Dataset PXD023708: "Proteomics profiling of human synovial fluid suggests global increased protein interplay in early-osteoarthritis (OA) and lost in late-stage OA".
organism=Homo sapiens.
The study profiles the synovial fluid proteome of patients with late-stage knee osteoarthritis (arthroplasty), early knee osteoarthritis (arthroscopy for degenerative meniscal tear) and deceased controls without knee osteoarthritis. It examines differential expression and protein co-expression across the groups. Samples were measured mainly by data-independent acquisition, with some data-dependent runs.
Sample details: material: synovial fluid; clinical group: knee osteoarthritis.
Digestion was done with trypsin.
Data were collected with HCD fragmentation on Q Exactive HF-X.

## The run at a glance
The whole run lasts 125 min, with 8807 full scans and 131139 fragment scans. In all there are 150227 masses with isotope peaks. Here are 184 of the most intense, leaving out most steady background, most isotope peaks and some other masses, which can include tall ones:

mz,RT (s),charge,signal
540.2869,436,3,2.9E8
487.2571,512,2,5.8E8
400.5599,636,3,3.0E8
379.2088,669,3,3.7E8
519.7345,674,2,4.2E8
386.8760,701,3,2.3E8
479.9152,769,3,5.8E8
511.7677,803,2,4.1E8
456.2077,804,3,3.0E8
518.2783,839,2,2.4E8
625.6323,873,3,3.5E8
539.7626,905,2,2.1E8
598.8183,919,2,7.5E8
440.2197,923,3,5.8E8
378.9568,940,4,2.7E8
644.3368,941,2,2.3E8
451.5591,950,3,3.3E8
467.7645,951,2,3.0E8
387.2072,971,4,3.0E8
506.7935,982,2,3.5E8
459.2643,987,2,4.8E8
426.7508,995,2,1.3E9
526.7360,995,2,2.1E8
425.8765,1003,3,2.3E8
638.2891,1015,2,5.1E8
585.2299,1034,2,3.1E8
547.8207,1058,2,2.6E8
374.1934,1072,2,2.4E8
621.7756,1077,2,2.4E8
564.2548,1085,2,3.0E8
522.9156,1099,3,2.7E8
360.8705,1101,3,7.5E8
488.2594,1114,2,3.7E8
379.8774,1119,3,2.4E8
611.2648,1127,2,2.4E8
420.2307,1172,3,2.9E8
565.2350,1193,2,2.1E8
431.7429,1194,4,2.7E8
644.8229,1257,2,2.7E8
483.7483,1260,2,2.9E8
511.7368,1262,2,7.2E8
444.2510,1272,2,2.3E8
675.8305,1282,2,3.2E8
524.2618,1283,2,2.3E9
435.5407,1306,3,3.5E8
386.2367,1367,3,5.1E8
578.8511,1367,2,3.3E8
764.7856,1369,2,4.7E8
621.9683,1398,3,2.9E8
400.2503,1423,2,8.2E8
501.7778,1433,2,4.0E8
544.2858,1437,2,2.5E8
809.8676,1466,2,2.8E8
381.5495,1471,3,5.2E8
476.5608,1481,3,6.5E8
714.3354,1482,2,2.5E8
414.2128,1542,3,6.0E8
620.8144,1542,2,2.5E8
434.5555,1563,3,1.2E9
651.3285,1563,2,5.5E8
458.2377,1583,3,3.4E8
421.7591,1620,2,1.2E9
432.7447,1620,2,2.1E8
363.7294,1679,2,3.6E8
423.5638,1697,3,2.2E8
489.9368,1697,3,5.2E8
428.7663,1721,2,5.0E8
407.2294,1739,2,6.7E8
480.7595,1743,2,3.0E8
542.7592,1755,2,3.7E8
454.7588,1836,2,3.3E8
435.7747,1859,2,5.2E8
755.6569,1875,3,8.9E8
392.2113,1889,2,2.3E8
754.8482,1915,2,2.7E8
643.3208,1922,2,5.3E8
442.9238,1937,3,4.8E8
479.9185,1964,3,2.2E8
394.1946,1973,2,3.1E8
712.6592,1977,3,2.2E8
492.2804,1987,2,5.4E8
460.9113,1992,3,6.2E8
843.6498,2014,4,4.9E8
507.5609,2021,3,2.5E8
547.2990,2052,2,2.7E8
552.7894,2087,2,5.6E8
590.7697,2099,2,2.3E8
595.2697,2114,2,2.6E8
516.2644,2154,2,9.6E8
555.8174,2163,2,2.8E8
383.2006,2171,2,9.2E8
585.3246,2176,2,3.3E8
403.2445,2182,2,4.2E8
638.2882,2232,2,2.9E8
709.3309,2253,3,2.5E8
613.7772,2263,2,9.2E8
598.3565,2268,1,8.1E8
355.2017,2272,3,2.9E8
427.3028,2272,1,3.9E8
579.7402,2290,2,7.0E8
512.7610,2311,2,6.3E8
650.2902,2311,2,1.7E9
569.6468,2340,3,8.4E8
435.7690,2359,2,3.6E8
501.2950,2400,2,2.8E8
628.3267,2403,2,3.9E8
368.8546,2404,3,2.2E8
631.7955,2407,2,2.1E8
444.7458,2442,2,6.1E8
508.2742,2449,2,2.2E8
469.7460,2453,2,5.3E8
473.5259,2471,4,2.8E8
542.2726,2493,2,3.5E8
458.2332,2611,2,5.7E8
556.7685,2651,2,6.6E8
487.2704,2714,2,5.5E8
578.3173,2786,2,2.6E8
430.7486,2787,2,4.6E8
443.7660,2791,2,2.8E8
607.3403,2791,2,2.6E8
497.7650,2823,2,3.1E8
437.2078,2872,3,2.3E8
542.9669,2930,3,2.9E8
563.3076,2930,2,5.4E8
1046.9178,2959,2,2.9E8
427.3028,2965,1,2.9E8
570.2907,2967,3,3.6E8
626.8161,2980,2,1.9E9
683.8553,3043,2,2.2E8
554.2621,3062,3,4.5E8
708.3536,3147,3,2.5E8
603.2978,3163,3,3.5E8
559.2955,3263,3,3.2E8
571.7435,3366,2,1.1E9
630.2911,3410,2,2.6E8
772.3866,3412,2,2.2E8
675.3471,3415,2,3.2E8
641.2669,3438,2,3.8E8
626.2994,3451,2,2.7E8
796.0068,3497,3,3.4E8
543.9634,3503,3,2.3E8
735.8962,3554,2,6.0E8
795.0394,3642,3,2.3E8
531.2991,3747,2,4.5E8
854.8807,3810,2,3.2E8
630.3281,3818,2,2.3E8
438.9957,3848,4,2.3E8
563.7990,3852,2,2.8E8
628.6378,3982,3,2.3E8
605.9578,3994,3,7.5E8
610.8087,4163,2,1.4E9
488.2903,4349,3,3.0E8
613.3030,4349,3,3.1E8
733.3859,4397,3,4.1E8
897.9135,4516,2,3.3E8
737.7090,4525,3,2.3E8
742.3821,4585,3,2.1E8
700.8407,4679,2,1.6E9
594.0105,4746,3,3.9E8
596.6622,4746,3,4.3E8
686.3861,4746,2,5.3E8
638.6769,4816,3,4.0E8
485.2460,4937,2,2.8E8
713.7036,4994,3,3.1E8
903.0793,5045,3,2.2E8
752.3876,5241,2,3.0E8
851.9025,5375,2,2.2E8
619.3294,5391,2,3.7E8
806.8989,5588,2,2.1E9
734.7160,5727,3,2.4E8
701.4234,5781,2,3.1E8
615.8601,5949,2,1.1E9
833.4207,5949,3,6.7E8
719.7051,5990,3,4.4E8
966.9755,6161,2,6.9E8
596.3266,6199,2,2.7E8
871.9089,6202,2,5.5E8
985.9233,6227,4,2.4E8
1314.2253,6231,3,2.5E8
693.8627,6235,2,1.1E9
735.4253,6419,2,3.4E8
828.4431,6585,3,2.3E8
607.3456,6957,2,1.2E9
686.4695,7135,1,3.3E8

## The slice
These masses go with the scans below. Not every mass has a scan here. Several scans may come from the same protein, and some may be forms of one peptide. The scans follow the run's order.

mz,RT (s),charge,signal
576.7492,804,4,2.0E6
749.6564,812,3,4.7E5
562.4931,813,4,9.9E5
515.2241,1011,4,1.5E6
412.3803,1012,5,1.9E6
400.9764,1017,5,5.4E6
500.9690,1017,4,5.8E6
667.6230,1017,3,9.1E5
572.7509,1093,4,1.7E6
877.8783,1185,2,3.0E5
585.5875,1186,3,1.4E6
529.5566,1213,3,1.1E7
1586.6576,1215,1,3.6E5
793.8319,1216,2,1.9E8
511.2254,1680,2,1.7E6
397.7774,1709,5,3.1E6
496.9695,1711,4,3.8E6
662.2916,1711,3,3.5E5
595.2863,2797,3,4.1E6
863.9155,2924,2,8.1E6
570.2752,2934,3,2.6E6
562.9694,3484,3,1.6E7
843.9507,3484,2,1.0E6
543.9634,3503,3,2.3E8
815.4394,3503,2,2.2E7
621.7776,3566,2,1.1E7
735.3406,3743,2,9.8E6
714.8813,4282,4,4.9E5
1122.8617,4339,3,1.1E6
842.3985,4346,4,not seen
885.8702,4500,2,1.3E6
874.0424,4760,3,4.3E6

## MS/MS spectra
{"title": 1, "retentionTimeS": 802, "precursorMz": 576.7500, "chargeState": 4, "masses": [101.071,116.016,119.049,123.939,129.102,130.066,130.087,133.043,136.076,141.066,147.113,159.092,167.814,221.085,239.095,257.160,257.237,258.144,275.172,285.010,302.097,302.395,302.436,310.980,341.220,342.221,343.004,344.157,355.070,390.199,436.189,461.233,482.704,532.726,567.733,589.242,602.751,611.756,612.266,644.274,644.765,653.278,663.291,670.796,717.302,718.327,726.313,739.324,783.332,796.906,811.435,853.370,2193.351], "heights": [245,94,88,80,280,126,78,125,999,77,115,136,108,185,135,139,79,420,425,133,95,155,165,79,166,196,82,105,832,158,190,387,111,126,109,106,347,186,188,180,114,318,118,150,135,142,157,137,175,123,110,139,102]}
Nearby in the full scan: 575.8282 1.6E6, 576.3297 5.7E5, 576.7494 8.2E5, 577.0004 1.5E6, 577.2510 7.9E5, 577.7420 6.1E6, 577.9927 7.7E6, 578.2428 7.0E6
Peak labels: 147.113 = y1 +K, 275.172 = y2 +Q, 390.199 = y3 +D, 461.233 = y4 +A, 739.324 = y6 +YD, 853.370 = y7 +N, 718.327 = b5, 532.726 = b7^2+ +WC[Carbamidomethyl], 611.756 = b9^2+ +GT, 726.313 = b11^2+ +TQ, 783.332 = b12^2+ +N, 129.102 = y1-18, 130.087 = y1-17, 257.160 = y2-18, 258.144 = y2-17, 482.704 = y8-17^2+, 612.266 = y11-17^2+, 602.751 = b9-18^2+, 653.278 = b10-18^2+, 717.302 = b11-18^2+, 302.097 = DAD internal, 344.157 = TQN internal, 101.071 = Imm-Q, 133.043 = Imm-C(cam), 136.076 = Imm-Y, 159.092 = Imm-W
Best match: RDNM[Oxidation]K[Carbamidomethyl]WC[Carbamidomethyl]GTTQNYDADQK - toss-up, 60%; or [Carbamidomethyl]-RDNM[Oxidation]KWC[Carbamidomethyl]GTTQNYDADQK - long shot, 5%; or RD[Carbamidomethyl]NM[Oxidation]KWC[Carbamidomethyl]GTTQNYDADQK - long shot, 5%
The peaks do not settle the modification site.
From: Fibronectin (FN1, P02751), if the peptide is right

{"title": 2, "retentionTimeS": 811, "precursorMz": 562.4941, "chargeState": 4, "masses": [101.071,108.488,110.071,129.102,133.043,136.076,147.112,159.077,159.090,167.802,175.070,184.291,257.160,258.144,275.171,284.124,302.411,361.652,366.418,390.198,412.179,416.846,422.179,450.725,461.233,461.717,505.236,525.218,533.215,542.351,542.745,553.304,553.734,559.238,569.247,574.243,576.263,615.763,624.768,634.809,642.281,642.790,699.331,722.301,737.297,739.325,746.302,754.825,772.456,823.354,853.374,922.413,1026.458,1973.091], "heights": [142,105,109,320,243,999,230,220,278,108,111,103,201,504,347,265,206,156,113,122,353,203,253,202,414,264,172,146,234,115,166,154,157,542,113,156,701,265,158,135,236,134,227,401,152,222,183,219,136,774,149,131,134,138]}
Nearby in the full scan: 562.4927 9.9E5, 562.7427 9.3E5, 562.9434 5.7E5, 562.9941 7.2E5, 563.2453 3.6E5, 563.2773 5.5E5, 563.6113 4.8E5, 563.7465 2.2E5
Peak labels: 147.112 = y1 +K, 275.171 = y2 +Q, 390.198 = y3 +D, 461.233 = y4 +A, 576.263 = y5 +D, 739.325 = y6 +Y, 853.374 = y7 +N, 533.215 = b4, 754.825 = b12^2+, 129.102 = y1-18, 257.160 = y2-18, 258.144 = y2-17, 559.238 = y5-17, 722.301 = y6-17, 361.652 = y6-17^2+, 574.243 = b9-18^2+, 624.768 = b10-18^2+, 746.302 = b12-17^2+, 159.077 = GT internal, 101.071 = Imm-Q, 133.043 = Imm-C(cam), 136.076 = Imm-Y, 159.090 = Imm-W
Best match: RDNM[Oxidation]KWC[Carbamidomethyl]GTTQNYDADQK - very likely, 90%
From: Fibronectin (FN1, P02751)

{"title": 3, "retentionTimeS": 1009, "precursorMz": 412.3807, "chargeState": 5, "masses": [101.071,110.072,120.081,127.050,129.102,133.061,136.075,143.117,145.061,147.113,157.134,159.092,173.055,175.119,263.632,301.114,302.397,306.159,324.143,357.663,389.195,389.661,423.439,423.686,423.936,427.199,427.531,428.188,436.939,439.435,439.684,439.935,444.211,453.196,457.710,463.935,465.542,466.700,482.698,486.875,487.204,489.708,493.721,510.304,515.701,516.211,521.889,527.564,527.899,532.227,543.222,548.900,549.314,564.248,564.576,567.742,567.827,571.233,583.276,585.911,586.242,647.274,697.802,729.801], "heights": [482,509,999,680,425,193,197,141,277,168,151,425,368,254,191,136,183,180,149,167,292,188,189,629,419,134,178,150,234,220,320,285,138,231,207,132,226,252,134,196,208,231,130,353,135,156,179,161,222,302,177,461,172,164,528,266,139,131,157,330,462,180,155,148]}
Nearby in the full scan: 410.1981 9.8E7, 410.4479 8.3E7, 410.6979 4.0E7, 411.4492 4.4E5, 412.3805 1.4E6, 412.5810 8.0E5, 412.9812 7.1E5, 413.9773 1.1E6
Peak labels: 175.119 = y1 +R, 306.159 = y2 +M, 453.196 = y3 +M[Oxidation], 647.274 = y5 +GH, 324.143 = y5^2+, 389.661 = y6^2+ +M, 515.701 = y8^2+ +HD, 729.801 = y11^2+ +DK[Carbamidomethyl]Q, 486.875 = y11^3+, 548.900 = y12^3+ +W, 583.276 = b9^2+, 427.531 = b10^3+ +D, 389.195 = y3-64, 357.663 = y6-64^2+, 697.802 = b11-17^2+, 143.117 = a2, 301.114 = GDQ internal, 101.071 = Imm-Q, 110.072 = Imm-H, 159.092 = Imm-W, 487.204 = y11^3+ M+1
Best match: IGDQWDK[Carbamidomethyl]QHDMGHM[Oxidation]MR - toss-up, 50%; or IGDQWDKQH[Carbamidomethyl]DMGHM[Oxidation]MR - long shot, 10%; or [Carbamidomethyl]-IGDQWDKQHDMGHM[Oxidation]MR - long shot, 5%
The peaks do not settle the modification site.
From: Fibronectin (FN1, P02751), if the peptide is right

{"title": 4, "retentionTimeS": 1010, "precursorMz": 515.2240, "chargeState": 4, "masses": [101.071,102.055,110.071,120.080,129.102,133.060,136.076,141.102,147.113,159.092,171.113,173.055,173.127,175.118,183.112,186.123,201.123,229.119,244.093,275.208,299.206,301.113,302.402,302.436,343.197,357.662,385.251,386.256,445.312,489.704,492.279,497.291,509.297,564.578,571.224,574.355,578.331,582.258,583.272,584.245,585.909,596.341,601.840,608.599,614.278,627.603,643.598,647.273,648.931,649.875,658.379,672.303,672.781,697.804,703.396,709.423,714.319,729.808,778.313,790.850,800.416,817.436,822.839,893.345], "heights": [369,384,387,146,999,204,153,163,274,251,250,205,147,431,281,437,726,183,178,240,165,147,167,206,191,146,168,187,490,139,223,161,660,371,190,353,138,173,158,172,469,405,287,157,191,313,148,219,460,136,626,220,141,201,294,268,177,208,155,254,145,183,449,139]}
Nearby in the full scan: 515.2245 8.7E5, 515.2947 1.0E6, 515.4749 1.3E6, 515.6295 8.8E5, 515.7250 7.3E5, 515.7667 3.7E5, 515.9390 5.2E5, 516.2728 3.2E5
Peak labels: 175.118 = y1 +R, 647.273 = y5, 778.313 = y6 +M, 893.345 = y7 +D, 672.303 = y10^2+ +K[Carbamidomethyl]QH, 729.808 = y11^2+ +D, 822.839 = y12^2+ +W, 648.931 = y15^3+ +GDQ, 171.113 = b2 +IG, 583.272 = b9^2+, 714.319 = y6-64, 571.224 = y9-17^2+, 790.850 = y12-64^2+, 582.258 = b5-18, 697.804 = b11-17^2+, 301.113 = GDQ internal, 101.071 = Imm-Q, 110.071 = Imm-H, 159.092 = Imm-W
Best match: IGDQWDK[Carbamidomethyl]QHDMGHM[Oxidation]MR - long shot, 25%; or IGDQWDK[Carbamidomethyl]QHDMGHMM[Oxidation]R - long shot, 20%; or IGDQWDKQH[Carbamidomethyl]DMGHM[Oxidation]MR - long shot, 20%
The peaks do not settle the modification site.
From: Fibronectin (FN1, P02751), if the peptide is right

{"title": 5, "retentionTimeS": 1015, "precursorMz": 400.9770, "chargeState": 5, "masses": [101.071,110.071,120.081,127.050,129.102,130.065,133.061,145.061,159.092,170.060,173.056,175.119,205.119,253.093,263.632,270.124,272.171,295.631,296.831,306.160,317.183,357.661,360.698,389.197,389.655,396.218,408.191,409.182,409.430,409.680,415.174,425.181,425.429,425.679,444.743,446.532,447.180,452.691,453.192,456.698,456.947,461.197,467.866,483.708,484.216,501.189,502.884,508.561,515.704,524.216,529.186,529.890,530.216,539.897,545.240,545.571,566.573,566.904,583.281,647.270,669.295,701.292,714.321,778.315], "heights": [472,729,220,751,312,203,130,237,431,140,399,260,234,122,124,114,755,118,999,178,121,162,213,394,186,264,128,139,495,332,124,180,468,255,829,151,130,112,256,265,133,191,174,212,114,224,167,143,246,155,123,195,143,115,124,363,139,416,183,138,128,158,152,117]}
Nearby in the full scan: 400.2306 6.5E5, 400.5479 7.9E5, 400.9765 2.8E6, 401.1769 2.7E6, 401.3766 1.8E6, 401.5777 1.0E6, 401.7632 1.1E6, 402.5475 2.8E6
Peak labels: 175.119 = y1 +R, 306.160 = y2 +M, 453.192 = y3 +M[Oxidation], 295.631 = y4^2+ +H, 647.270 = y5 +G, 778.315 = y6 +M, 389.655 = y6^2+, 447.180 = y7^2+ +D, 515.704 = y8^2+ +H, 701.292 = y11^2+ +DKQ, 467.866 = y11^3+, 529.890 = y12^3+ +W, 389.197 = y3-64, 263.632 = y4-64^2+, 714.321 = y6-64, 357.661 = y6-64^2+, 415.174 = y7-64^2+, 483.708 = y8-64^2+, 669.295 = y11-64^2+, 101.071 = Imm-Q, 110.071 = Imm-H, 159.092 = Imm-W
Best match: IGDQWDKQHDMGHM[Oxidation]MR - very likely, 85%; or IGDQWDKQHDMGHMM[Oxidation]R - long shot, 10%
The peaks do not settle the modification site.
From: Fibronectin (FN1, P02751)

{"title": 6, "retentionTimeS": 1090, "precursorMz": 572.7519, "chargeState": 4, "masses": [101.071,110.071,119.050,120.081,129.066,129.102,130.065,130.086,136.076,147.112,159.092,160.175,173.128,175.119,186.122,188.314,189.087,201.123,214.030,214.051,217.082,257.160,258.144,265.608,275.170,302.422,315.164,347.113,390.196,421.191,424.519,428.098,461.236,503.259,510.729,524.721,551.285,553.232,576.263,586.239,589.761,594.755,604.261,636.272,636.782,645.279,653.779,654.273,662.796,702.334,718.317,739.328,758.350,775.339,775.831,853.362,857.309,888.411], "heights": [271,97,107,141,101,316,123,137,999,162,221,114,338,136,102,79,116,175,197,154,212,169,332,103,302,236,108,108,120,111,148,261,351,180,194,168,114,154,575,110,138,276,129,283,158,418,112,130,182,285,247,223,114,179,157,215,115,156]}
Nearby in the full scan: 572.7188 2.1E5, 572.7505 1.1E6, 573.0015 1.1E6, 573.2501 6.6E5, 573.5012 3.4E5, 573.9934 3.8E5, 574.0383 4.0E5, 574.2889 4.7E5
Against scan 2, this peptide measures about 41.03 Da heavier. Recurring here: scan 2's y1, y2, y3, y4, y5, y6 and y7. Moved by the same mass, divided by the ion's charge: that scan's b12^2+ to 775.339.
Peak labels: 147.112 = y1 +K, 275.170 = y2 +Q, 390.196 = y3 +D, 461.236 = y4 +A, 576.263 = y5 +D, 739.328 = y6 +Y, 853.362 = y7 +N, 702.334 = b5, 888.411 = b6 +W, 524.721 = b7^2+ +C[Carbamidomethyl], 553.232 = b8^2+ +G, 654.273 = b10^2+ +TT, 718.317 = b11^2+ +Q, 775.339 = b12^2+ +N, 129.102 = y1-18, 130.086 = y1-17, 257.160 = y2-18, 258.144 = y2-17, 594.755 = b9-18^2+, 645.279 = b10-18^2+, 347.113 = WC[Carbamidomethyl] internal, 101.071 = Imm-Q, 136.076 = Imm-Y, 159.092 = Imm-W
Best match: RDNMK[Carbamidomethyl]WC[Carbamidomethyl]GTTQNYDADQK - toss-up, 50%; or [Carbamidomethyl]-RDNMKWC[Carbamidomethyl]GTTQNYDADQK - long shot, 10%; or RDNM[Carbamidomethyl]KWC[Carbamidomethyl]GTTQNYDADQK - long shot, 5%
The peaks do not settle the modification site.
From: Fibronectin (FN1, P02751), if the peptide is right

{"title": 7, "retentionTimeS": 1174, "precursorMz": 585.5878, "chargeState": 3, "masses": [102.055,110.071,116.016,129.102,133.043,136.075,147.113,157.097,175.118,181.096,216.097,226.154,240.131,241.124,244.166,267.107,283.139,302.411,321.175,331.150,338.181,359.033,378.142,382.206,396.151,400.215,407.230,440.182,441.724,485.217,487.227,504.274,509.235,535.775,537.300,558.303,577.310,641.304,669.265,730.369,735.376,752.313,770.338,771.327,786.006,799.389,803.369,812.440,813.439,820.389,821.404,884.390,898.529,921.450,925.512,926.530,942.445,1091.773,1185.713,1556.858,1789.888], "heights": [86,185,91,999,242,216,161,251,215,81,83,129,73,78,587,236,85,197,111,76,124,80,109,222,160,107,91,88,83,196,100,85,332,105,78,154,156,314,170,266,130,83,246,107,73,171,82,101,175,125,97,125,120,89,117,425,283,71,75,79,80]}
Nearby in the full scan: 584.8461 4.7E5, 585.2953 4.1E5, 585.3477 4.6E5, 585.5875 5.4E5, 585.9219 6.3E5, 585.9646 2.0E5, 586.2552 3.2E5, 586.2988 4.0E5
Peak labels: 175.118 = y1 +R, 338.181 = y2 +Y, 485.217 = y3 +M[Oxidation], 641.304 = y5 +GV, 884.390 = y7 +NE, 267.107 = b2 +HE, 396.151 = b3 +E, 509.235 = b4 +I, 669.265 = b5 +C[Carbamidomethyl], 577.310 = y5-64, 820.389 = y7-64, 378.142 = b3-18, 102.055 = Imm-E, 110.071 = Imm-H, 133.043 = Imm-C(cam), 136.075 = Imm-Y
Best match: HEEIC[Carbamidomethyl]TTNEGVM[Oxidation]YR - near certain, 99%
From: Fibronectin (FN1, P02751)

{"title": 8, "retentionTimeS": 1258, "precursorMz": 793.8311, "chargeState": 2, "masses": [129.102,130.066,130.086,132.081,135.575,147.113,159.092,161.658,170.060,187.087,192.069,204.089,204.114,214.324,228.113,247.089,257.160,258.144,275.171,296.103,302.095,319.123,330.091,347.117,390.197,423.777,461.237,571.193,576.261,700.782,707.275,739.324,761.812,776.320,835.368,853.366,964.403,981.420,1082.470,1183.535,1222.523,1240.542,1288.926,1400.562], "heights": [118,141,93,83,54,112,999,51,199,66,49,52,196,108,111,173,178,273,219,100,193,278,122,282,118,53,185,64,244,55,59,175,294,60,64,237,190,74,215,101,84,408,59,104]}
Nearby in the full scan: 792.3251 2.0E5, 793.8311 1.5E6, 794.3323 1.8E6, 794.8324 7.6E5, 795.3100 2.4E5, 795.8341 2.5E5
Compared with scan 2, the neutral mass is about 660.30 Da lighter. The peaks in common include that scan's y1, y2, y3, y4, y5, y6 and y7.
Peak labels: 147.113 = y1 +K, 275.171 = y2 +Q, 390.197 = y3 +D, 461.237 = y4 +A, 576.261 = y5 +D, 739.324 = y6 +Y, 853.366 = y7 +N, 981.420 = y8 +Q, 1082.470 = y9 +T, 1183.535 = y10 +T, 1240.542 = y11 +G, 1400.562 = y12 +C[Carbamidomethyl], 700.782 = y12^2+, 347.117 = b2 +WC[Carbamidomethyl], 129.102 = y1-18, 130.086 = y1-17, 257.160 = y2-18, 258.144 = y2-17, 835.368 = y7-18, 964.403 = y8-17, 1222.523 = y11-18, 319.123 = a2, 302.095 = DAD internal, 159.092 = Imm-W
Best match: WC[Carbamidomethyl]GTTQNYDADQK - near certain, 99%
From: Fibronectin (FN1, P02751)

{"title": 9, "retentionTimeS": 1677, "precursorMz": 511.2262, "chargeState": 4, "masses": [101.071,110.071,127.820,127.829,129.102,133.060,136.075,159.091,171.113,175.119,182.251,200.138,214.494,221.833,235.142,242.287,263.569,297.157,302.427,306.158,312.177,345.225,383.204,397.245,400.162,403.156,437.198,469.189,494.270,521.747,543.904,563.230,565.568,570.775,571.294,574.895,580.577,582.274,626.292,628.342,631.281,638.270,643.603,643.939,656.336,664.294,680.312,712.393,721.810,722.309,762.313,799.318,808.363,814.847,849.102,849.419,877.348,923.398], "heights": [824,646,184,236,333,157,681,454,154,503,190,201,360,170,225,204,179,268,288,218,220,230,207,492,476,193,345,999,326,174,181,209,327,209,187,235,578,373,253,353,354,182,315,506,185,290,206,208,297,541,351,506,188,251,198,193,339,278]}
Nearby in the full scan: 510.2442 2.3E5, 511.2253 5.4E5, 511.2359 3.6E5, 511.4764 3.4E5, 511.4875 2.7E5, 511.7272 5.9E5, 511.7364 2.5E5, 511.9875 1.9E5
Peak labels: 175.119 = y1 +R, 306.158 = y2 +M, 437.198 = y3 +M, 631.281 = y5 +GH, 762.313 = y6 +M, 877.348 = y7 +D, 664.294 = y10^2+ +K[Carbamidomethyl]QH, 721.810 = y11^2+ +D, 814.847 = y12^2+ +W, 643.603 = y15^3+ +GDQ, 171.113 = b2 +IG, 101.071 = Imm-Q, 110.071 = Imm-H, 159.091 = Imm-W, 643.939 = y15^3+ M+1
Best match: IGDQWDK[Carbamidomethyl]QHDMGHMMR - toss-up, 40%; or IGDQWDKQH[Carbamidomethyl]DMGHMMR - long shot, 30%
The peaks do not settle the modification site.
From: Fibronectin (FN1, P02751), if the peptide is right

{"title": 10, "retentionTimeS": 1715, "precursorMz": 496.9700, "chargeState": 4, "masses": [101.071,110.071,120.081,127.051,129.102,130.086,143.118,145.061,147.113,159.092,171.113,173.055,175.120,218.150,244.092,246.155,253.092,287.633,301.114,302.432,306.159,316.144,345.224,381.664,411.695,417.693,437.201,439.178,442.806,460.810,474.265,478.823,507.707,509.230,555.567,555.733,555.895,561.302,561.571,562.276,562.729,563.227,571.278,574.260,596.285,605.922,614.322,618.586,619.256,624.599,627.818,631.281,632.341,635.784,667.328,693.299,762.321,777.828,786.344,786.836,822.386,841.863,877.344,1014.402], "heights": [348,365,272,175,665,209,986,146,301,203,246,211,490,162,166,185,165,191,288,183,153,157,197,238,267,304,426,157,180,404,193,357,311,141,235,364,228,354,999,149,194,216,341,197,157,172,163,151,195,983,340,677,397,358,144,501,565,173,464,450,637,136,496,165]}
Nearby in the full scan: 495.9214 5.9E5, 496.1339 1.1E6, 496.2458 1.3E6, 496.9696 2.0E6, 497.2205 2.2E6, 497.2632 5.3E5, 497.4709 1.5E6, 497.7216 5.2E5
Compared with scan 5, this peptide measures about 16.00 Da lighter. The peaks in common include that scan's y1 and y2. Shifted by that mass, divided by the ion's charge: that scan's y3 to 437.201, y4^2+ to 287.633, y5 to 631.281, y6 to 762.321, y6^2+ to 381.664.
Peak labels: 175.120 = y1 +R, 306.159 = y2 +M, 437.201 = y3 +M, 574.260 = y4 +H, 287.633 = y4^2+, 631.281 = y5 +G, 316.144 = y5^2+, 762.321 = y6 +M, 381.664 = y6^2+, 877.344 = y7 +D, 439.178 = y7^2+, 1014.402 = y8 +H, 507.707 = y8^2+, 635.784 = y10^2+ +KQ, 693.299 = y11^2+ +D, 786.344 = y12^2+ +W, 624.599 = y15^3+ +GDQ, 171.113 = b2 +IG, 562.729 = y9-18^2+, 563.227 = y9-17^2+, 777.828 = y12-17^2+, 143.118 = a2, 145.061 = GD-28 internal, 173.055 = GD internal, 244.092 = DQ internal, 253.092 = HD internal, 301.114 = GDQ internal, 101.071 = Imm-Q, 110.071 = Imm-H, 159.092 = Imm-W
Best match: IGDQWDKQHDMGHMMR - near certain, 99%
From: Fibronectin (FN1, P02751)

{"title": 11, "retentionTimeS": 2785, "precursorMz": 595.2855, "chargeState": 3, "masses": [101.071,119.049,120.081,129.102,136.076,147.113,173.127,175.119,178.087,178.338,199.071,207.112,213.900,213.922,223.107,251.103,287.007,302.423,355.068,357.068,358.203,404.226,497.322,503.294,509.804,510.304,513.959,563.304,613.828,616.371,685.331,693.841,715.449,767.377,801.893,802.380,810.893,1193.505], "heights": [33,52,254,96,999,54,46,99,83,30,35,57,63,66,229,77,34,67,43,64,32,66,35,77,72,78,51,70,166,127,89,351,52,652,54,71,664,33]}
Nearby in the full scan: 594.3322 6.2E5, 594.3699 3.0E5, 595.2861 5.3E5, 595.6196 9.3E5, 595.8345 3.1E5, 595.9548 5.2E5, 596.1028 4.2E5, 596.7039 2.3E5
Peak labels: 175.119 = y1 +R, 404.226 = y3 +QT, 503.294 = y4 +V, 715.449 = y6 +VL, 563.304 = y9^2+ +DH[Carbamidomethyl]T, 613.828 = y10^2+ +T, 693.841 = y11^2+ +C[Carbamidomethyl], 767.377 = y12^2+ +F, 810.893 = y13^2+ +S, 251.103 = b2 +YS, 685.331 = y11-17^2+, 801.893 = y13-18^2+, 802.380 = y13-17^2+, 223.107 = a2, 101.071 = Imm-Q, 120.081 = Imm-F, 136.076 = Imm-Y
Best match: YSFC[Carbamidomethyl]TDH[Carbamidomethyl]TVLVQTR - likely, 65%; or YSFC[Carbamidomethyl]TD[Carbamidomethyl]HTVLVQTR - long shot, 10%
The peaks do not settle the modification site.
From: Fibronectin (FN1, P02751), if the peptide is right

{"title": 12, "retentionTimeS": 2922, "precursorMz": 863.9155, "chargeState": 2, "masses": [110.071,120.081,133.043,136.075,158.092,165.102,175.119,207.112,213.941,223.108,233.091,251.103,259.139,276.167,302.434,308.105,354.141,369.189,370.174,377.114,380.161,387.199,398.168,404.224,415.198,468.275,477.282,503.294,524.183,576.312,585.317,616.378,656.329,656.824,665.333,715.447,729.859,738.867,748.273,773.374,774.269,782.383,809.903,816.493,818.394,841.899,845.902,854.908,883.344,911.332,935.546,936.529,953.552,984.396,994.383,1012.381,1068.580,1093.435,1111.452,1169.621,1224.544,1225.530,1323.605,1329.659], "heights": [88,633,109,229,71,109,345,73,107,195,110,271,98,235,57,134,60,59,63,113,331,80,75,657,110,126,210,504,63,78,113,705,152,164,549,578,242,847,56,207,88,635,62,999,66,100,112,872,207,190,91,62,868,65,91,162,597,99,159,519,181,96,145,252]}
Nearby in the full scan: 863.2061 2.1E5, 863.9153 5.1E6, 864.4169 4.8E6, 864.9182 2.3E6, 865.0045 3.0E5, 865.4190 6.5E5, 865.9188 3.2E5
Peak labels: 175.119 = y1 +R, 276.167 = y2 +T, 404.224 = y3 +Q, 503.294 = y4 +V, 616.378 = y5 +L, 715.447 = y6 +V, 816.493 = y7 +T, 953.552 = y8 +H, 477.282 = y8^2+, 1068.580 = y9 +D, 1169.621 = y10 +T, 585.317 = y10^2+, 1329.659 = y11 +C[Carbamidomethyl], 665.333 = y11^2+, 738.867 = y12^2+ +F, 782.383 = y13^2+ +S, 251.103 = b2 +YS, 398.168 = b3 +F, 911.332 = b7, 1012.381 = b8 +T, 1111.452 = b9 +V, 1224.544 = b10 +L, 1323.605 = b11 +V, 158.092 = y1-17, 259.139 = y2-17, 387.199 = y3-17, 935.546 = y8-18, 936.529 = y8-17, 468.275 = y8-18^2+, 576.312 = y10-18^2+, 656.329 = y11-18^2+, 656.824 = y11-17^2+, 729.859 = y12-18^2+, 773.374 = y13-18^2+, 233.091 = b2-18, 380.161 = b3-18, 1093.435 = b9-18, 223.108 = a2, 370.174 = a3, 883.344 = a7, 854.908 = parent-18^2+, 308.105 = FC[Carbamidomethyl] internal, 354.141 = TDH internal, 377.114 = C[Carbamidomethyl]TD internal, 524.183 = FC[Carbamidomethyl]TD internal, 110.071 = Imm-H, 120.081 = Imm-F, 133.043 = Imm-C(cam), 136.075 = Imm-Y
Best match: YSFC[Carbamidomethyl]TDHTVLVQTR - near certain, 99%
From: Fibronectin (FN1, P02751)

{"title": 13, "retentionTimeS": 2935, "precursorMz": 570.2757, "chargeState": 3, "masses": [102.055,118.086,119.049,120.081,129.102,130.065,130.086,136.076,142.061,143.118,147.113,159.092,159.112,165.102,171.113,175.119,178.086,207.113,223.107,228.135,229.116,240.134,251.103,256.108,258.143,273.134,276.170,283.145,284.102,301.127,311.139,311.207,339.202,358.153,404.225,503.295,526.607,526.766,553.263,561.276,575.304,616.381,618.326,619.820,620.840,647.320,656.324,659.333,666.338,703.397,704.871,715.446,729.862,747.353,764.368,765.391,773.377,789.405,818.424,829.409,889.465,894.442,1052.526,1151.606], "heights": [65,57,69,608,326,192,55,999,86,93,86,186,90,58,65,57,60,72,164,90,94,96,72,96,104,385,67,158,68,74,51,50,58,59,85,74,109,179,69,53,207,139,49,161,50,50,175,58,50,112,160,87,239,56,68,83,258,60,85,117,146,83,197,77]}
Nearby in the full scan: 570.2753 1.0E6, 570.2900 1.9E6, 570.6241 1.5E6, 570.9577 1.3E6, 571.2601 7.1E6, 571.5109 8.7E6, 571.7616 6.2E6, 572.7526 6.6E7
Peak labels: 175.119 = y1 +R, 276.170 = y2 +T, 404.225 = y3 +Q, 503.295 = y4 +V, 616.381 = y5 +L, 715.446 = y6 +V, 656.324 = y11^2+, 729.862 = y12^2+ +F, 773.377 = y13^2+ +S, 251.103 = b2 +YS, 647.320 = y11-18^2+, 764.368 = y13-18^2+, 223.107 = a2, 120.081 = Imm-F, 136.076 = Imm-Y
Best match: YSFC[Carbamidomethyl]TD[Dehydrated]HTVLVQTR - toss-up, 45%; or YSFC[Carbamidomethyl]T[Dehydrated]DHTVLVQTR - long shot, 20%; or YSFC[Carbamidomethyl]TDHT[Dehydrated]VLVQTR - long shot, 20%
The peaks do not settle the modification site.
From: Fibronectin (FN1, P02751)

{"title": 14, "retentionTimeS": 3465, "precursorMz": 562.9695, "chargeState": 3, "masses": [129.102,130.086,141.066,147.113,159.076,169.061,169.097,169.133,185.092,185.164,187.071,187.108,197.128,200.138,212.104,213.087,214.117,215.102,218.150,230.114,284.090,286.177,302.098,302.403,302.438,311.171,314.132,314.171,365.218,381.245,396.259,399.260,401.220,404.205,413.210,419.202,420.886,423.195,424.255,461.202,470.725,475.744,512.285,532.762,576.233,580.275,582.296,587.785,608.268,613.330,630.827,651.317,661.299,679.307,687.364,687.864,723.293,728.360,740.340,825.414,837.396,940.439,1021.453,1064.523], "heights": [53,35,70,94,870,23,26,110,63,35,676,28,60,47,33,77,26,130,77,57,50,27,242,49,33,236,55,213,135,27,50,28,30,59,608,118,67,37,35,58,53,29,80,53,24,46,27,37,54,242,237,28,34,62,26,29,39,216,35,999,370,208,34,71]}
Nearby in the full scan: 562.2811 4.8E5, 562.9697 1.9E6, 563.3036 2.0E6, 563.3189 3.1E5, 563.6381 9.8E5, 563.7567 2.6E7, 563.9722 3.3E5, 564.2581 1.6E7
Peak labels: 740.340 = y6, 837.396 = y7 +P, 419.202 = y7^2+, 475.744 = y8^2+ +L, 1064.523 = y9 +N, 532.762 = y9^2+, 582.296 = y10^2+ +V, 630.827 = y11^2+ +P, 687.364 = y12^2+ +I, 215.102 = b2 +VD, 314.171 = b3 +V, 187.108 = a2, 286.177 = a3, 687.864 = y12^2+ M+1
Best match: VDVIPVNLPGEH[Carbamidomethyl]GQR - likely, 65%; or VDVIPVNLPGE[Carbamidomethyl]HGQR - long shot, 10%
The peaks do not settle the modification site.
From: Fibronectin (FN1, P02751), if the peptide is right

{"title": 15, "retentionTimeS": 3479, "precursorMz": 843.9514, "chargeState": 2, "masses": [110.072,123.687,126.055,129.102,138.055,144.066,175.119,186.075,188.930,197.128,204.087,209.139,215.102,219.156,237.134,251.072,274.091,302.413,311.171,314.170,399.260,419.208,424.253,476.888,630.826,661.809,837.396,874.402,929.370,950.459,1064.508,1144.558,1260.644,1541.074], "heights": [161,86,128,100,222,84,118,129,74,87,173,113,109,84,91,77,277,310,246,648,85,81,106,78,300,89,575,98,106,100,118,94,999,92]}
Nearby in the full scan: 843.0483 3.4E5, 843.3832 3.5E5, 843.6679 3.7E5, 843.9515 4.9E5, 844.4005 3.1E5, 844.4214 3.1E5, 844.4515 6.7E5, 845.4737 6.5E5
Peak labels: 175.119 = y1 +R, 837.396 = y7, 1260.644 = y11, 630.826 = y11^2+, 215.102 = b2 +VD, 314.170 = b3 +V, 197.128 = PV internal, 311.171 = PVN internal, 424.253 = IPVN internal, 110.072 = Imm-H
Best match: VDVIPVNLPGEH[Carbamidomethyl]GQR - long shot, 35%; or VDVIPVNLPGE[Carbamidomethyl]HGQR - long shot, 5%
The peaks do not settle the modification site.
From: Fibronectin (FN1, P02751), if the peptide is right

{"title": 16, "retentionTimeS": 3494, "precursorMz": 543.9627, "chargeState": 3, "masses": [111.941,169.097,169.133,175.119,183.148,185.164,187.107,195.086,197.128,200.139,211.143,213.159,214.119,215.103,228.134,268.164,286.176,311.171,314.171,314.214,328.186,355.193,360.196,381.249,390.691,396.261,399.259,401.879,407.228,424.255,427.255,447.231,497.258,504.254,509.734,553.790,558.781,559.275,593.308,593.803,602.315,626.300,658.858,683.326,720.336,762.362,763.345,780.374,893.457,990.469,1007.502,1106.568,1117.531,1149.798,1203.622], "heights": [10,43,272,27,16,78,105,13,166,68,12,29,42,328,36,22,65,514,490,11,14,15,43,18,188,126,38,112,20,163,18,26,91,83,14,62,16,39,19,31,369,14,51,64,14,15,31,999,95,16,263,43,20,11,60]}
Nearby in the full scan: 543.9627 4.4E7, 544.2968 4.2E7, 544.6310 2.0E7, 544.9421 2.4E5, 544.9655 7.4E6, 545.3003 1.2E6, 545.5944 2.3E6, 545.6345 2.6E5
Peak labels: 175.119 = y1 +R, 360.196 = y3 +GQ, 497.258 = y4 +H, 626.300 = y5 +E, 683.326 = y6 +G, 780.374 = y7 +P, 390.691 = y7^2+, 893.457 = y8 +L, 447.231 = y8^2+, 1007.502 = y9 +N, 504.254 = y9^2+, 1106.568 = y10 +V, 553.790 = y10^2+, 1203.622 = y11 +P, 602.315 = y11^2+, 658.858 = y12^2+ +I, 215.103 = b2 +VD, 314.171 = b3 +V, 427.255 = b4 +I, 762.362 = y7-18, 763.345 = y7-17, 990.469 = y9-17, 593.308 = y11-18^2+, 593.803 = y11-17^2+, 187.107 = a2, 286.176 = a3, 399.259 = a4, 169.133 = PV-28 internal, 183.148 = IP-28 internal, 185.164 = VI-28 internal, 195.086 = HG internal, 197.128 = PV internal, 200.139 = NL-28 internal, 211.143 = IP internal, 213.159 = VI internal, 214.119 = VN internal, 228.134 = NL internal, 268.164 = LPG internal, 311.171 = PVN internal, 328.186 = DVI internal, 424.255 = IPVN internal
Best match: VDVIPVNLPGEHGQR - near certain, 99%
From: Fibronectin (FN1, P02751)

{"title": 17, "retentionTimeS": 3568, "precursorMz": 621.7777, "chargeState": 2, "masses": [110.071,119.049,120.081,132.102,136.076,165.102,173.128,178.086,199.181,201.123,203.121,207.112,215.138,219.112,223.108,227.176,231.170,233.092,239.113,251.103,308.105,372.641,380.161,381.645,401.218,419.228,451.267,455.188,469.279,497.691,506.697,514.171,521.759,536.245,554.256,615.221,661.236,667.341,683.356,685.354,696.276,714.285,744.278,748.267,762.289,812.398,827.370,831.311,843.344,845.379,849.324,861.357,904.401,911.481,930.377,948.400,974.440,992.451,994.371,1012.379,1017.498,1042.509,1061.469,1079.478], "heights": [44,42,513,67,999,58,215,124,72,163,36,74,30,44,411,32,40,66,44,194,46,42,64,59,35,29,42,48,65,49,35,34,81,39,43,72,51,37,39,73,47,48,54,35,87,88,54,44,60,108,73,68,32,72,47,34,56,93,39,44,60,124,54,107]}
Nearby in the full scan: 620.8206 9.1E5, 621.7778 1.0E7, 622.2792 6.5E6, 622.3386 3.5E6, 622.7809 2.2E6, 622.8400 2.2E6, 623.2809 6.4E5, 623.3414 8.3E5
Relative to scan 12, the neutral mass is about 484.28 Da lighter. Shared peaks include that scan's b2 and b8. Shifted by that mass: that scan's y5 to 132.102 (y1 here), y6 to 231.170 (y2 here), y8 to 469.279 (y4 here), y10 to 685.354 (y6 here), y11 to 845.379 (y7 here).
Peak labels: 132.102 = y1 +L, 231.170 = y2 +V, 469.279 = y4 +HT, 685.354 = y6 +TD, 845.379 = y7 +C[Carbamidomethyl], 992.451 = y8 +F, 1079.478 = y9 +S, 251.103 = b2 +YS, 1012.379 = b8, 506.697 = b8^2+, 451.267 = y4-18, 667.341 = y6-18, 827.370 = y7-18, 974.440 = y8-18, 1061.469 = y9-18, 233.092 = b2-18, 380.161 = b3-18, 994.371 = b8-18, 497.691 = b8-18^2+, 223.108 = a2, 173.128 = TV-28 internal, 201.123 = TV internal, 239.113 = HT internal, 308.105 = FC[Carbamidomethyl] internal, 455.188 = TDHT internal, 514.171 = C[Carbamidomethyl]TDH internal, 110.071 = Imm-H, 120.081 = Imm-F, 136.076 = Imm-Y
Best match: YSFC[Carbamidomethyl]TDHTVL - near certain, 99%
From: Fibronectin (FN1, P02751)

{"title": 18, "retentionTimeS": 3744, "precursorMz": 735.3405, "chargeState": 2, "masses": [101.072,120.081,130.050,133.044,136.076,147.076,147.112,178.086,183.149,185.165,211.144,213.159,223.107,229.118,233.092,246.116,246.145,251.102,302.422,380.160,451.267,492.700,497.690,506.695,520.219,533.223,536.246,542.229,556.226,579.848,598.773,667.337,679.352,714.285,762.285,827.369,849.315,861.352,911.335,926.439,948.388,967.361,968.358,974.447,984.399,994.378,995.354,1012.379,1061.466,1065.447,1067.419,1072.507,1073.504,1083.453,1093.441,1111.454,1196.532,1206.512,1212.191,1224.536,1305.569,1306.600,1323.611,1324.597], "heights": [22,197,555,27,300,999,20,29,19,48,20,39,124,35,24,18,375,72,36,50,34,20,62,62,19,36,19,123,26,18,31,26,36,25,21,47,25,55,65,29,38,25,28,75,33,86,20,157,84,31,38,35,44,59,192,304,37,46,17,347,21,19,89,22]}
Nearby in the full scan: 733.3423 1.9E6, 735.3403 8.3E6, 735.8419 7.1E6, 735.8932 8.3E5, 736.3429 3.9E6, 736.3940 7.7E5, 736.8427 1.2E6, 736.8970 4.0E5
Compared with scan 17, this peptide measures about 227.13 Da heavier. Shared peaks include that scan's b2, b8 and b8^2+. Shifted by that mass: that scan's y7 to 1072.507 (y9 here), y9 to 1306.600 (y11 here).
Peak labels: 147.076 = y1 +Q, 246.145 = y2 +V, 1072.507 = y9, 1306.600 = y11 +SF, 251.102 = b2 +YS, 911.335 = b7, 1012.379 = b8 +T, 506.695 = b8^2+, 1111.454 = b9 +V, 556.226 = b9^2+, 1224.536 = b10 +L, 1323.611 = b11 +V, 130.050 = y1-17, 229.118 = y2-17, 233.092 = b2-18, 380.160 = b3-18, 994.378 = b8-18, 497.690 = b8-18^2+, 1093.441 = b9-18, 1206.512 = b10-18, 223.107 = a2, 1083.453 = a9, 1196.532 = a10, 185.165 = VL-28 internal, 213.159 = VL internal, 451.267 = HTVL internal, 101.072 = Imm-Q, 120.081 = Imm-F, 133.044 = Imm-C(cam), 136.076 = Imm-Y, 1073.504 = y9 M+1
Best match: YSFC[Carbamidomethyl]TDHTVLVQ - near certain, 98%
From: Fibronectin (FN1, P02751)

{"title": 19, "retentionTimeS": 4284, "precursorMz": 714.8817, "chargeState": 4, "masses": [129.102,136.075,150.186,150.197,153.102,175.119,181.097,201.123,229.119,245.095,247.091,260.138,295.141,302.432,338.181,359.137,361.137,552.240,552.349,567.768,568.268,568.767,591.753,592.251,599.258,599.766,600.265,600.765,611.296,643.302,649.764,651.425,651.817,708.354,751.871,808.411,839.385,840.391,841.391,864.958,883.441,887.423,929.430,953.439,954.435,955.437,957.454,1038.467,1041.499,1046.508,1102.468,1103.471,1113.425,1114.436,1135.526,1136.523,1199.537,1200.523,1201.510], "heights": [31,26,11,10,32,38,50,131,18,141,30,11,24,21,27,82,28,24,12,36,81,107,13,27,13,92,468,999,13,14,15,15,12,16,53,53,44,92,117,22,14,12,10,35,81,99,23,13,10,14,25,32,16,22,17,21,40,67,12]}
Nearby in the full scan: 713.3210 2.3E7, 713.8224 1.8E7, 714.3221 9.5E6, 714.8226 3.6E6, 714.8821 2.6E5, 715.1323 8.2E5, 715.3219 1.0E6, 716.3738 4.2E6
Peak labels: 175.119 = y1 +R, 883.441 = y7, 1046.508 = y8 +Y, 651.817 = y10^2+ +QQ, 708.354 = y11^2+ +I, 751.871 = y12^2+ +S, 808.411 = y13^2+ +I, 864.958 = y14^2+ +L, 552.349 = b6, 651.425 = b7 +V, 643.302 = y10-17^2+, 153.102 = b2-18, 136.075 = Imm-Y
Best match: GLKPGVVYEGQLISIQQYGH[Carbamidomethyl]QEVTR - long shot, 30%; or GLKPGVVYEGQLISIQQYGHQE[Carbamidomethyl]VTR - long shot, 5%
The peaks do not settle the modification site.
From: Fibronectin (FN1, P02751), if the peptide is right

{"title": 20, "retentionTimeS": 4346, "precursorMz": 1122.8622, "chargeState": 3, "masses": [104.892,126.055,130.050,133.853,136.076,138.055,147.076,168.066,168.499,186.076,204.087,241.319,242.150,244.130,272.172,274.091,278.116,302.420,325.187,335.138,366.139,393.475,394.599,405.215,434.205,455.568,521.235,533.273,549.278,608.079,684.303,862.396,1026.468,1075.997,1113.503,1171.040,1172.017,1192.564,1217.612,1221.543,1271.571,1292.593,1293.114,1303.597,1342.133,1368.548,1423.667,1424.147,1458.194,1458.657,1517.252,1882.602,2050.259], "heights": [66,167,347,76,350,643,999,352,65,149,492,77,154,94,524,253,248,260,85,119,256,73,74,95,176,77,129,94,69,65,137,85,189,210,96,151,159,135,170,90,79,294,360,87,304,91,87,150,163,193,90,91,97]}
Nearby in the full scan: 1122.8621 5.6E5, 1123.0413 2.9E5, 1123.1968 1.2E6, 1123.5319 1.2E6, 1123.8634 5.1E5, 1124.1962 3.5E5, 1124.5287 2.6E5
Peak labels: 147.076 = y1 +Q, 278.116 = y2 +M, 335.138 = y3 +G, 434.205 = y4 +V, 521.235 = y5 +S, 684.303 = y6 +Y, 242.150 = b3 +AAV, 405.215 = b4 +Y, 533.273 = b5 +Q, 1217.612 = b11, 1171.040 = b21^2+, 1292.593 = b24^2+ +SGV, 1342.133 = b25^2+ +V, 1423.667 = b26^2+ +Y, 130.050 = y1-17, 1458.194 = b27-18^2+, 1458.657 = b27-17^2+, 244.130 = SGV internal, 136.076 = Imm-Y
Best match: AAVYQPQPHPQPPPYGHC[Carbamidomethyl]VTDSGVVYSVGMQ - very likely, 90%
From: Fibronectin (FN1, P02751)

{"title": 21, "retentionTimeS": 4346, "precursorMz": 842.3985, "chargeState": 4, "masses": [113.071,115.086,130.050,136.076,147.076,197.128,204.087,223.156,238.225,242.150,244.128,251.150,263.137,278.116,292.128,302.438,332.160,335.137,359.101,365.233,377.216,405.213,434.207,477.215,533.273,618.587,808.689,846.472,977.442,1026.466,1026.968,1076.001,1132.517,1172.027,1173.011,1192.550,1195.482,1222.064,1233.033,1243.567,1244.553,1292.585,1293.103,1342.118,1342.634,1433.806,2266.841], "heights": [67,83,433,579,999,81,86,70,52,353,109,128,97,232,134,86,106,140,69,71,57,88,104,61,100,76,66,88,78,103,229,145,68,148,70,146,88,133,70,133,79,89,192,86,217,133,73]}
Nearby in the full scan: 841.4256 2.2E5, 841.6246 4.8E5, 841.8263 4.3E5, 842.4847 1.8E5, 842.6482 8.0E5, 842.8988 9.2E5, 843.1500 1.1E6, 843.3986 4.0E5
The same neutral mass as scan 20, at another charge and at about the same time. Recurring here: scan 20's b4, b5, b24^2+, b25^2+, y1, y2, y3 and y4.
Peak labels: 147.076 = y1 +Q, 278.116 = y2 +M, 335.137 = y3 +G, 434.207 = y4 +V, 1026.968 = y19^2+, 242.150 = b3 +AAV, 405.213 = b4 +Y, 533.273 = b5 +Q, 1292.585 = b24^2+, 1342.118 = b25^2+ +V, 130.050 = y1-17, 115.086 = a2, 377.216 = a4, 244.128 = SGV internal, 263.137 = VY internal, 292.128 = YQ internal, 136.076 = Imm-Y
Best match: AAVYQPQPHPQPPPYGHC[Carbamidomethyl]VTDSGVVYSVGMQ - very likely, 90%
From: Fibronectin (FN1, P02751)

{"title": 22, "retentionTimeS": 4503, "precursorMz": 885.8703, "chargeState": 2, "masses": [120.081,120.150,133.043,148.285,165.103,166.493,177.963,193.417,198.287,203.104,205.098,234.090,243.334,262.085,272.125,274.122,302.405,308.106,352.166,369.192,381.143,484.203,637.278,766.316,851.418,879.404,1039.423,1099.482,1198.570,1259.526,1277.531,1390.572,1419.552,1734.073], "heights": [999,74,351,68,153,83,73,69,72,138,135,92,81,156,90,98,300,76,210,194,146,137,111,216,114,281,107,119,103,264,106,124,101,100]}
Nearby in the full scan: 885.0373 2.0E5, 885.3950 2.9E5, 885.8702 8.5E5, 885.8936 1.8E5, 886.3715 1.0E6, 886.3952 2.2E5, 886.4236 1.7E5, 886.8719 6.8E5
Peak labels: 381.143 = y3 +C[Carbamidomethyl]TT, 1259.526 = y11, 1419.552 = y12 +C[Carbamidomethyl], 205.098 = b2 +FG, 352.166 = b3 +F, 1277.531 = b11, 1390.572 = b12 +I, 203.104 = y2-18, 234.090 = C[Carbamidomethyl]T-28 internal, 262.085 = C[Carbamidomethyl]T internal, 274.122 = IC[Carbamidomethyl] internal, 308.106 = FC[Carbamidomethyl] internal, 637.278 = PMAAHE internal, 120.081 = Imm-F, 133.043 = Imm-C(cam)
Best match: FGFC[Carbamidomethyl]PMAAHEEIC[Carbamidomethyl]TT - likely, 75%
From: Fibronectin (FN1, P02751), if the peptide is right

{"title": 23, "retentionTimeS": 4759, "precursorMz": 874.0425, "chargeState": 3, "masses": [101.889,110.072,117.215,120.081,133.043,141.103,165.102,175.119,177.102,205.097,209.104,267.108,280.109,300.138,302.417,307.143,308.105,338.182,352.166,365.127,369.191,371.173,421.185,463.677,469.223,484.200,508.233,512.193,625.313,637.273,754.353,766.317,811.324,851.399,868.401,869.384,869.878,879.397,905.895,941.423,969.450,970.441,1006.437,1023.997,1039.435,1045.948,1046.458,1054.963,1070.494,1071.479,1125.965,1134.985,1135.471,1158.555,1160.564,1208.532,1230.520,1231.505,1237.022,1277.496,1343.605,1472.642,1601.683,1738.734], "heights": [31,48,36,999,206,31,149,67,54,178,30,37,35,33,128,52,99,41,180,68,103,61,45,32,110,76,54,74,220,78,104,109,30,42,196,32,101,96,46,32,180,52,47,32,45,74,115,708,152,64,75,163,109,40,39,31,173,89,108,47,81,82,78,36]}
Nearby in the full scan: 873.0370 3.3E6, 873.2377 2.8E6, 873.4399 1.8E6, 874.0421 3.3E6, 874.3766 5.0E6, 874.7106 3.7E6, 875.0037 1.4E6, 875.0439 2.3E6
Peak labels: 175.119 = y1 +R, 338.182 = y2 +Y, 469.223 = y3 +M, 625.313 = y5 +GV, 754.353 = y6 +E, 868.401 = y7 +N, 969.450 = y8 +T, 1070.494 = y9 +T, 1230.520 = y10 +C[Carbamidomethyl], 1343.605 = y11 +I, 1472.642 = y12 +E, 1601.683 = y13 +E, 1738.734 = y14 +H, 869.878 = y14^2+, 1006.437 = y17^2+ +MAA, 1054.963 = y18^2+ +P, 1134.985 = y19^2+ +C[Carbamidomethyl], 1237.022 = y21^2+ +GF, 205.097 = b2 +FG, 352.166 = b3 +F, 512.193 = b4 +C[Carbamidomethyl], 811.324 = b7 +PMA, 1277.496 = b11, 1045.948 = y18-18^2+, 1046.458 = y18-17^2+, 1125.965 = y19-18^2+, 177.102 = a2, 484.200 = a4, 209.104 = AH internal, 267.108 = HE internal, 280.109 = FC[Carbamidomethyl]-28 internal, 300.138 = PMA internal, 308.105 = FC[Carbamidomethyl] internal, 365.127 = GFC[Carbamidomethyl] internal, 371.173 = PMAA internal, 508.233 = PMAAH internal, 637.273 = PMAAHE internal, 110.072 = Imm-H, 120.081 = Imm-F, 133.043 = Imm-C(cam)
Best match: FGFC[Carbamidomethyl]PMAAHEEIC[Carbamidomethyl]TTNEGVMYR - near certain, 99%
From: Fibronectin (FN1, P02751)

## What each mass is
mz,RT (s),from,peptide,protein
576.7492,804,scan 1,RDNM[Oxidation]K[Carbamidomethyl]WC[Carbamidomethyl]GTTQNYDADQK (uncertain),"FN1, if the peptide is right"
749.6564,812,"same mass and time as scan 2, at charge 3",RDNM[Oxidation]KWC[Carbamidomethyl]GTTQNYDADQK,FN1
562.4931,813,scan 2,RDNM[Oxidation]KWC[Carbamidomethyl]GTTQNYDADQK,FN1
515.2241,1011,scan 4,IGDQWDK[Carbamidomethyl]QHDMGHM[Oxidation]MR (only a guess),"FN1, if the peptide is right"
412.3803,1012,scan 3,IGDQWDK[Carbamidomethyl]QHDMGHM[Oxidation]MR (uncertain),"FN1, if the peptide is right"
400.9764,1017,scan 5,IGDQWDKQHDMGHM[Oxidation]MR (site uncertain),FN1
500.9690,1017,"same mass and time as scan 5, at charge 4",IGDQWDKQHDMGHM[Oxidation]MR (site uncertain),FN1
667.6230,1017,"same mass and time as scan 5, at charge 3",IGDQWDKQHDMGHM[Oxidation]MR (site uncertain),FN1
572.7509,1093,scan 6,RDNMK[Carbamidomethyl]WC[Carbamidomethyl]GTTQNYDADQK (uncertain),"FN1, if the peptide is right"
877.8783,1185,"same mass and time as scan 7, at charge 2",HEEIC[Carbamidomethyl]TTNEGVM[Oxidation]YR,FN1
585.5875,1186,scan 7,HEEIC[Carbamidomethyl]TTNEGVM[Oxidation]YR,FN1
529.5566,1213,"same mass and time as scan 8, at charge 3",WC[Carbamidomethyl]GTTQNYDADQK,FN1
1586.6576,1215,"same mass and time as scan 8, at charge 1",WC[Carbamidomethyl]GTTQNYDADQK,FN1
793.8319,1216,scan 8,WC[Carbamidomethyl]GTTQNYDADQK,FN1
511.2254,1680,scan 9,IGDQWDK[Carbamidomethyl]QHDMGHMMR (only a guess),"FN1, if the peptide is right"
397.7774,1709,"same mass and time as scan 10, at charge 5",IGDQWDKQHDMGHMMR,FN1
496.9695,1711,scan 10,IGDQWDKQHDMGHMMR,FN1
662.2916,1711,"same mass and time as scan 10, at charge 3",IGDQWDKQHDMGHMMR,FN1
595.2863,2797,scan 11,YSFC[Carbamidomethyl]TDH[Carbamidomethyl]TVLVQTR (uncertain),"FN1, if the peptide is right"
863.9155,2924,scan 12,YSFC[Carbamidomethyl]TDHTVLVQTR,FN1
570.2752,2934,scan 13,YSFC[Carbamidomethyl]TD[Dehydrated]HTVLVQTR (site uncertain),FN1
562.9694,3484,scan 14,VDVIPVNLPGEH[Carbamidomethyl]GQR (uncertain),"FN1, if the peptide is right"
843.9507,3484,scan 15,VDVIPVNLPGEH[Carbamidomethyl]GQR (only a guess),"FN1, if the peptide is right"
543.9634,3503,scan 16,VDVIPVNLPGEHGQR,FN1
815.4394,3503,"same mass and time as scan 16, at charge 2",VDVIPVNLPGEHGQR,FN1
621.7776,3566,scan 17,YSFC[Carbamidomethyl]TDHTVL,FN1
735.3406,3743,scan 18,YSFC[Carbamidomethyl]TDHTVLVQ,FN1
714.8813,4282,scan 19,GLKPGVVYEGQLISIQQYGH[Carbamidomethyl]QEVTR (only a guess),"FN1, if the peptide is right"
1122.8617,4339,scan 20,AAVYQPQPHPQPPPYGHC[Carbamidomethyl]VTDSGVVYSVGMQ,FN1
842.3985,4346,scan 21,AAVYQPQPHPQPPPYGHC[Carbamidomethyl]VTDSGVVYSVGMQ,FN1
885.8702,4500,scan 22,FGFC[Carbamidomethyl]PMAAHEEIC[Carbamidomethyl]TT (uncertain),"FN1, if the peptide is right"
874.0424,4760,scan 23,FGFC[Carbamidomethyl]PMAAHEEIC[Carbamidomethyl]TTNEGVMYR,FN1

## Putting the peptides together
- Scans 2, 5, 7, 8, 10, 12, 13, 16, 17, 18, 20, 21 and 23: 10 peptides of Fibronectin (FN1, P02751). These scans cover residues 291-321, 398-411, 440-495 and 939-953 of its 2477 residues. Scans 1, 3, 4, 6, 9, 11, 14, 15, 19 and 22 may belong here too.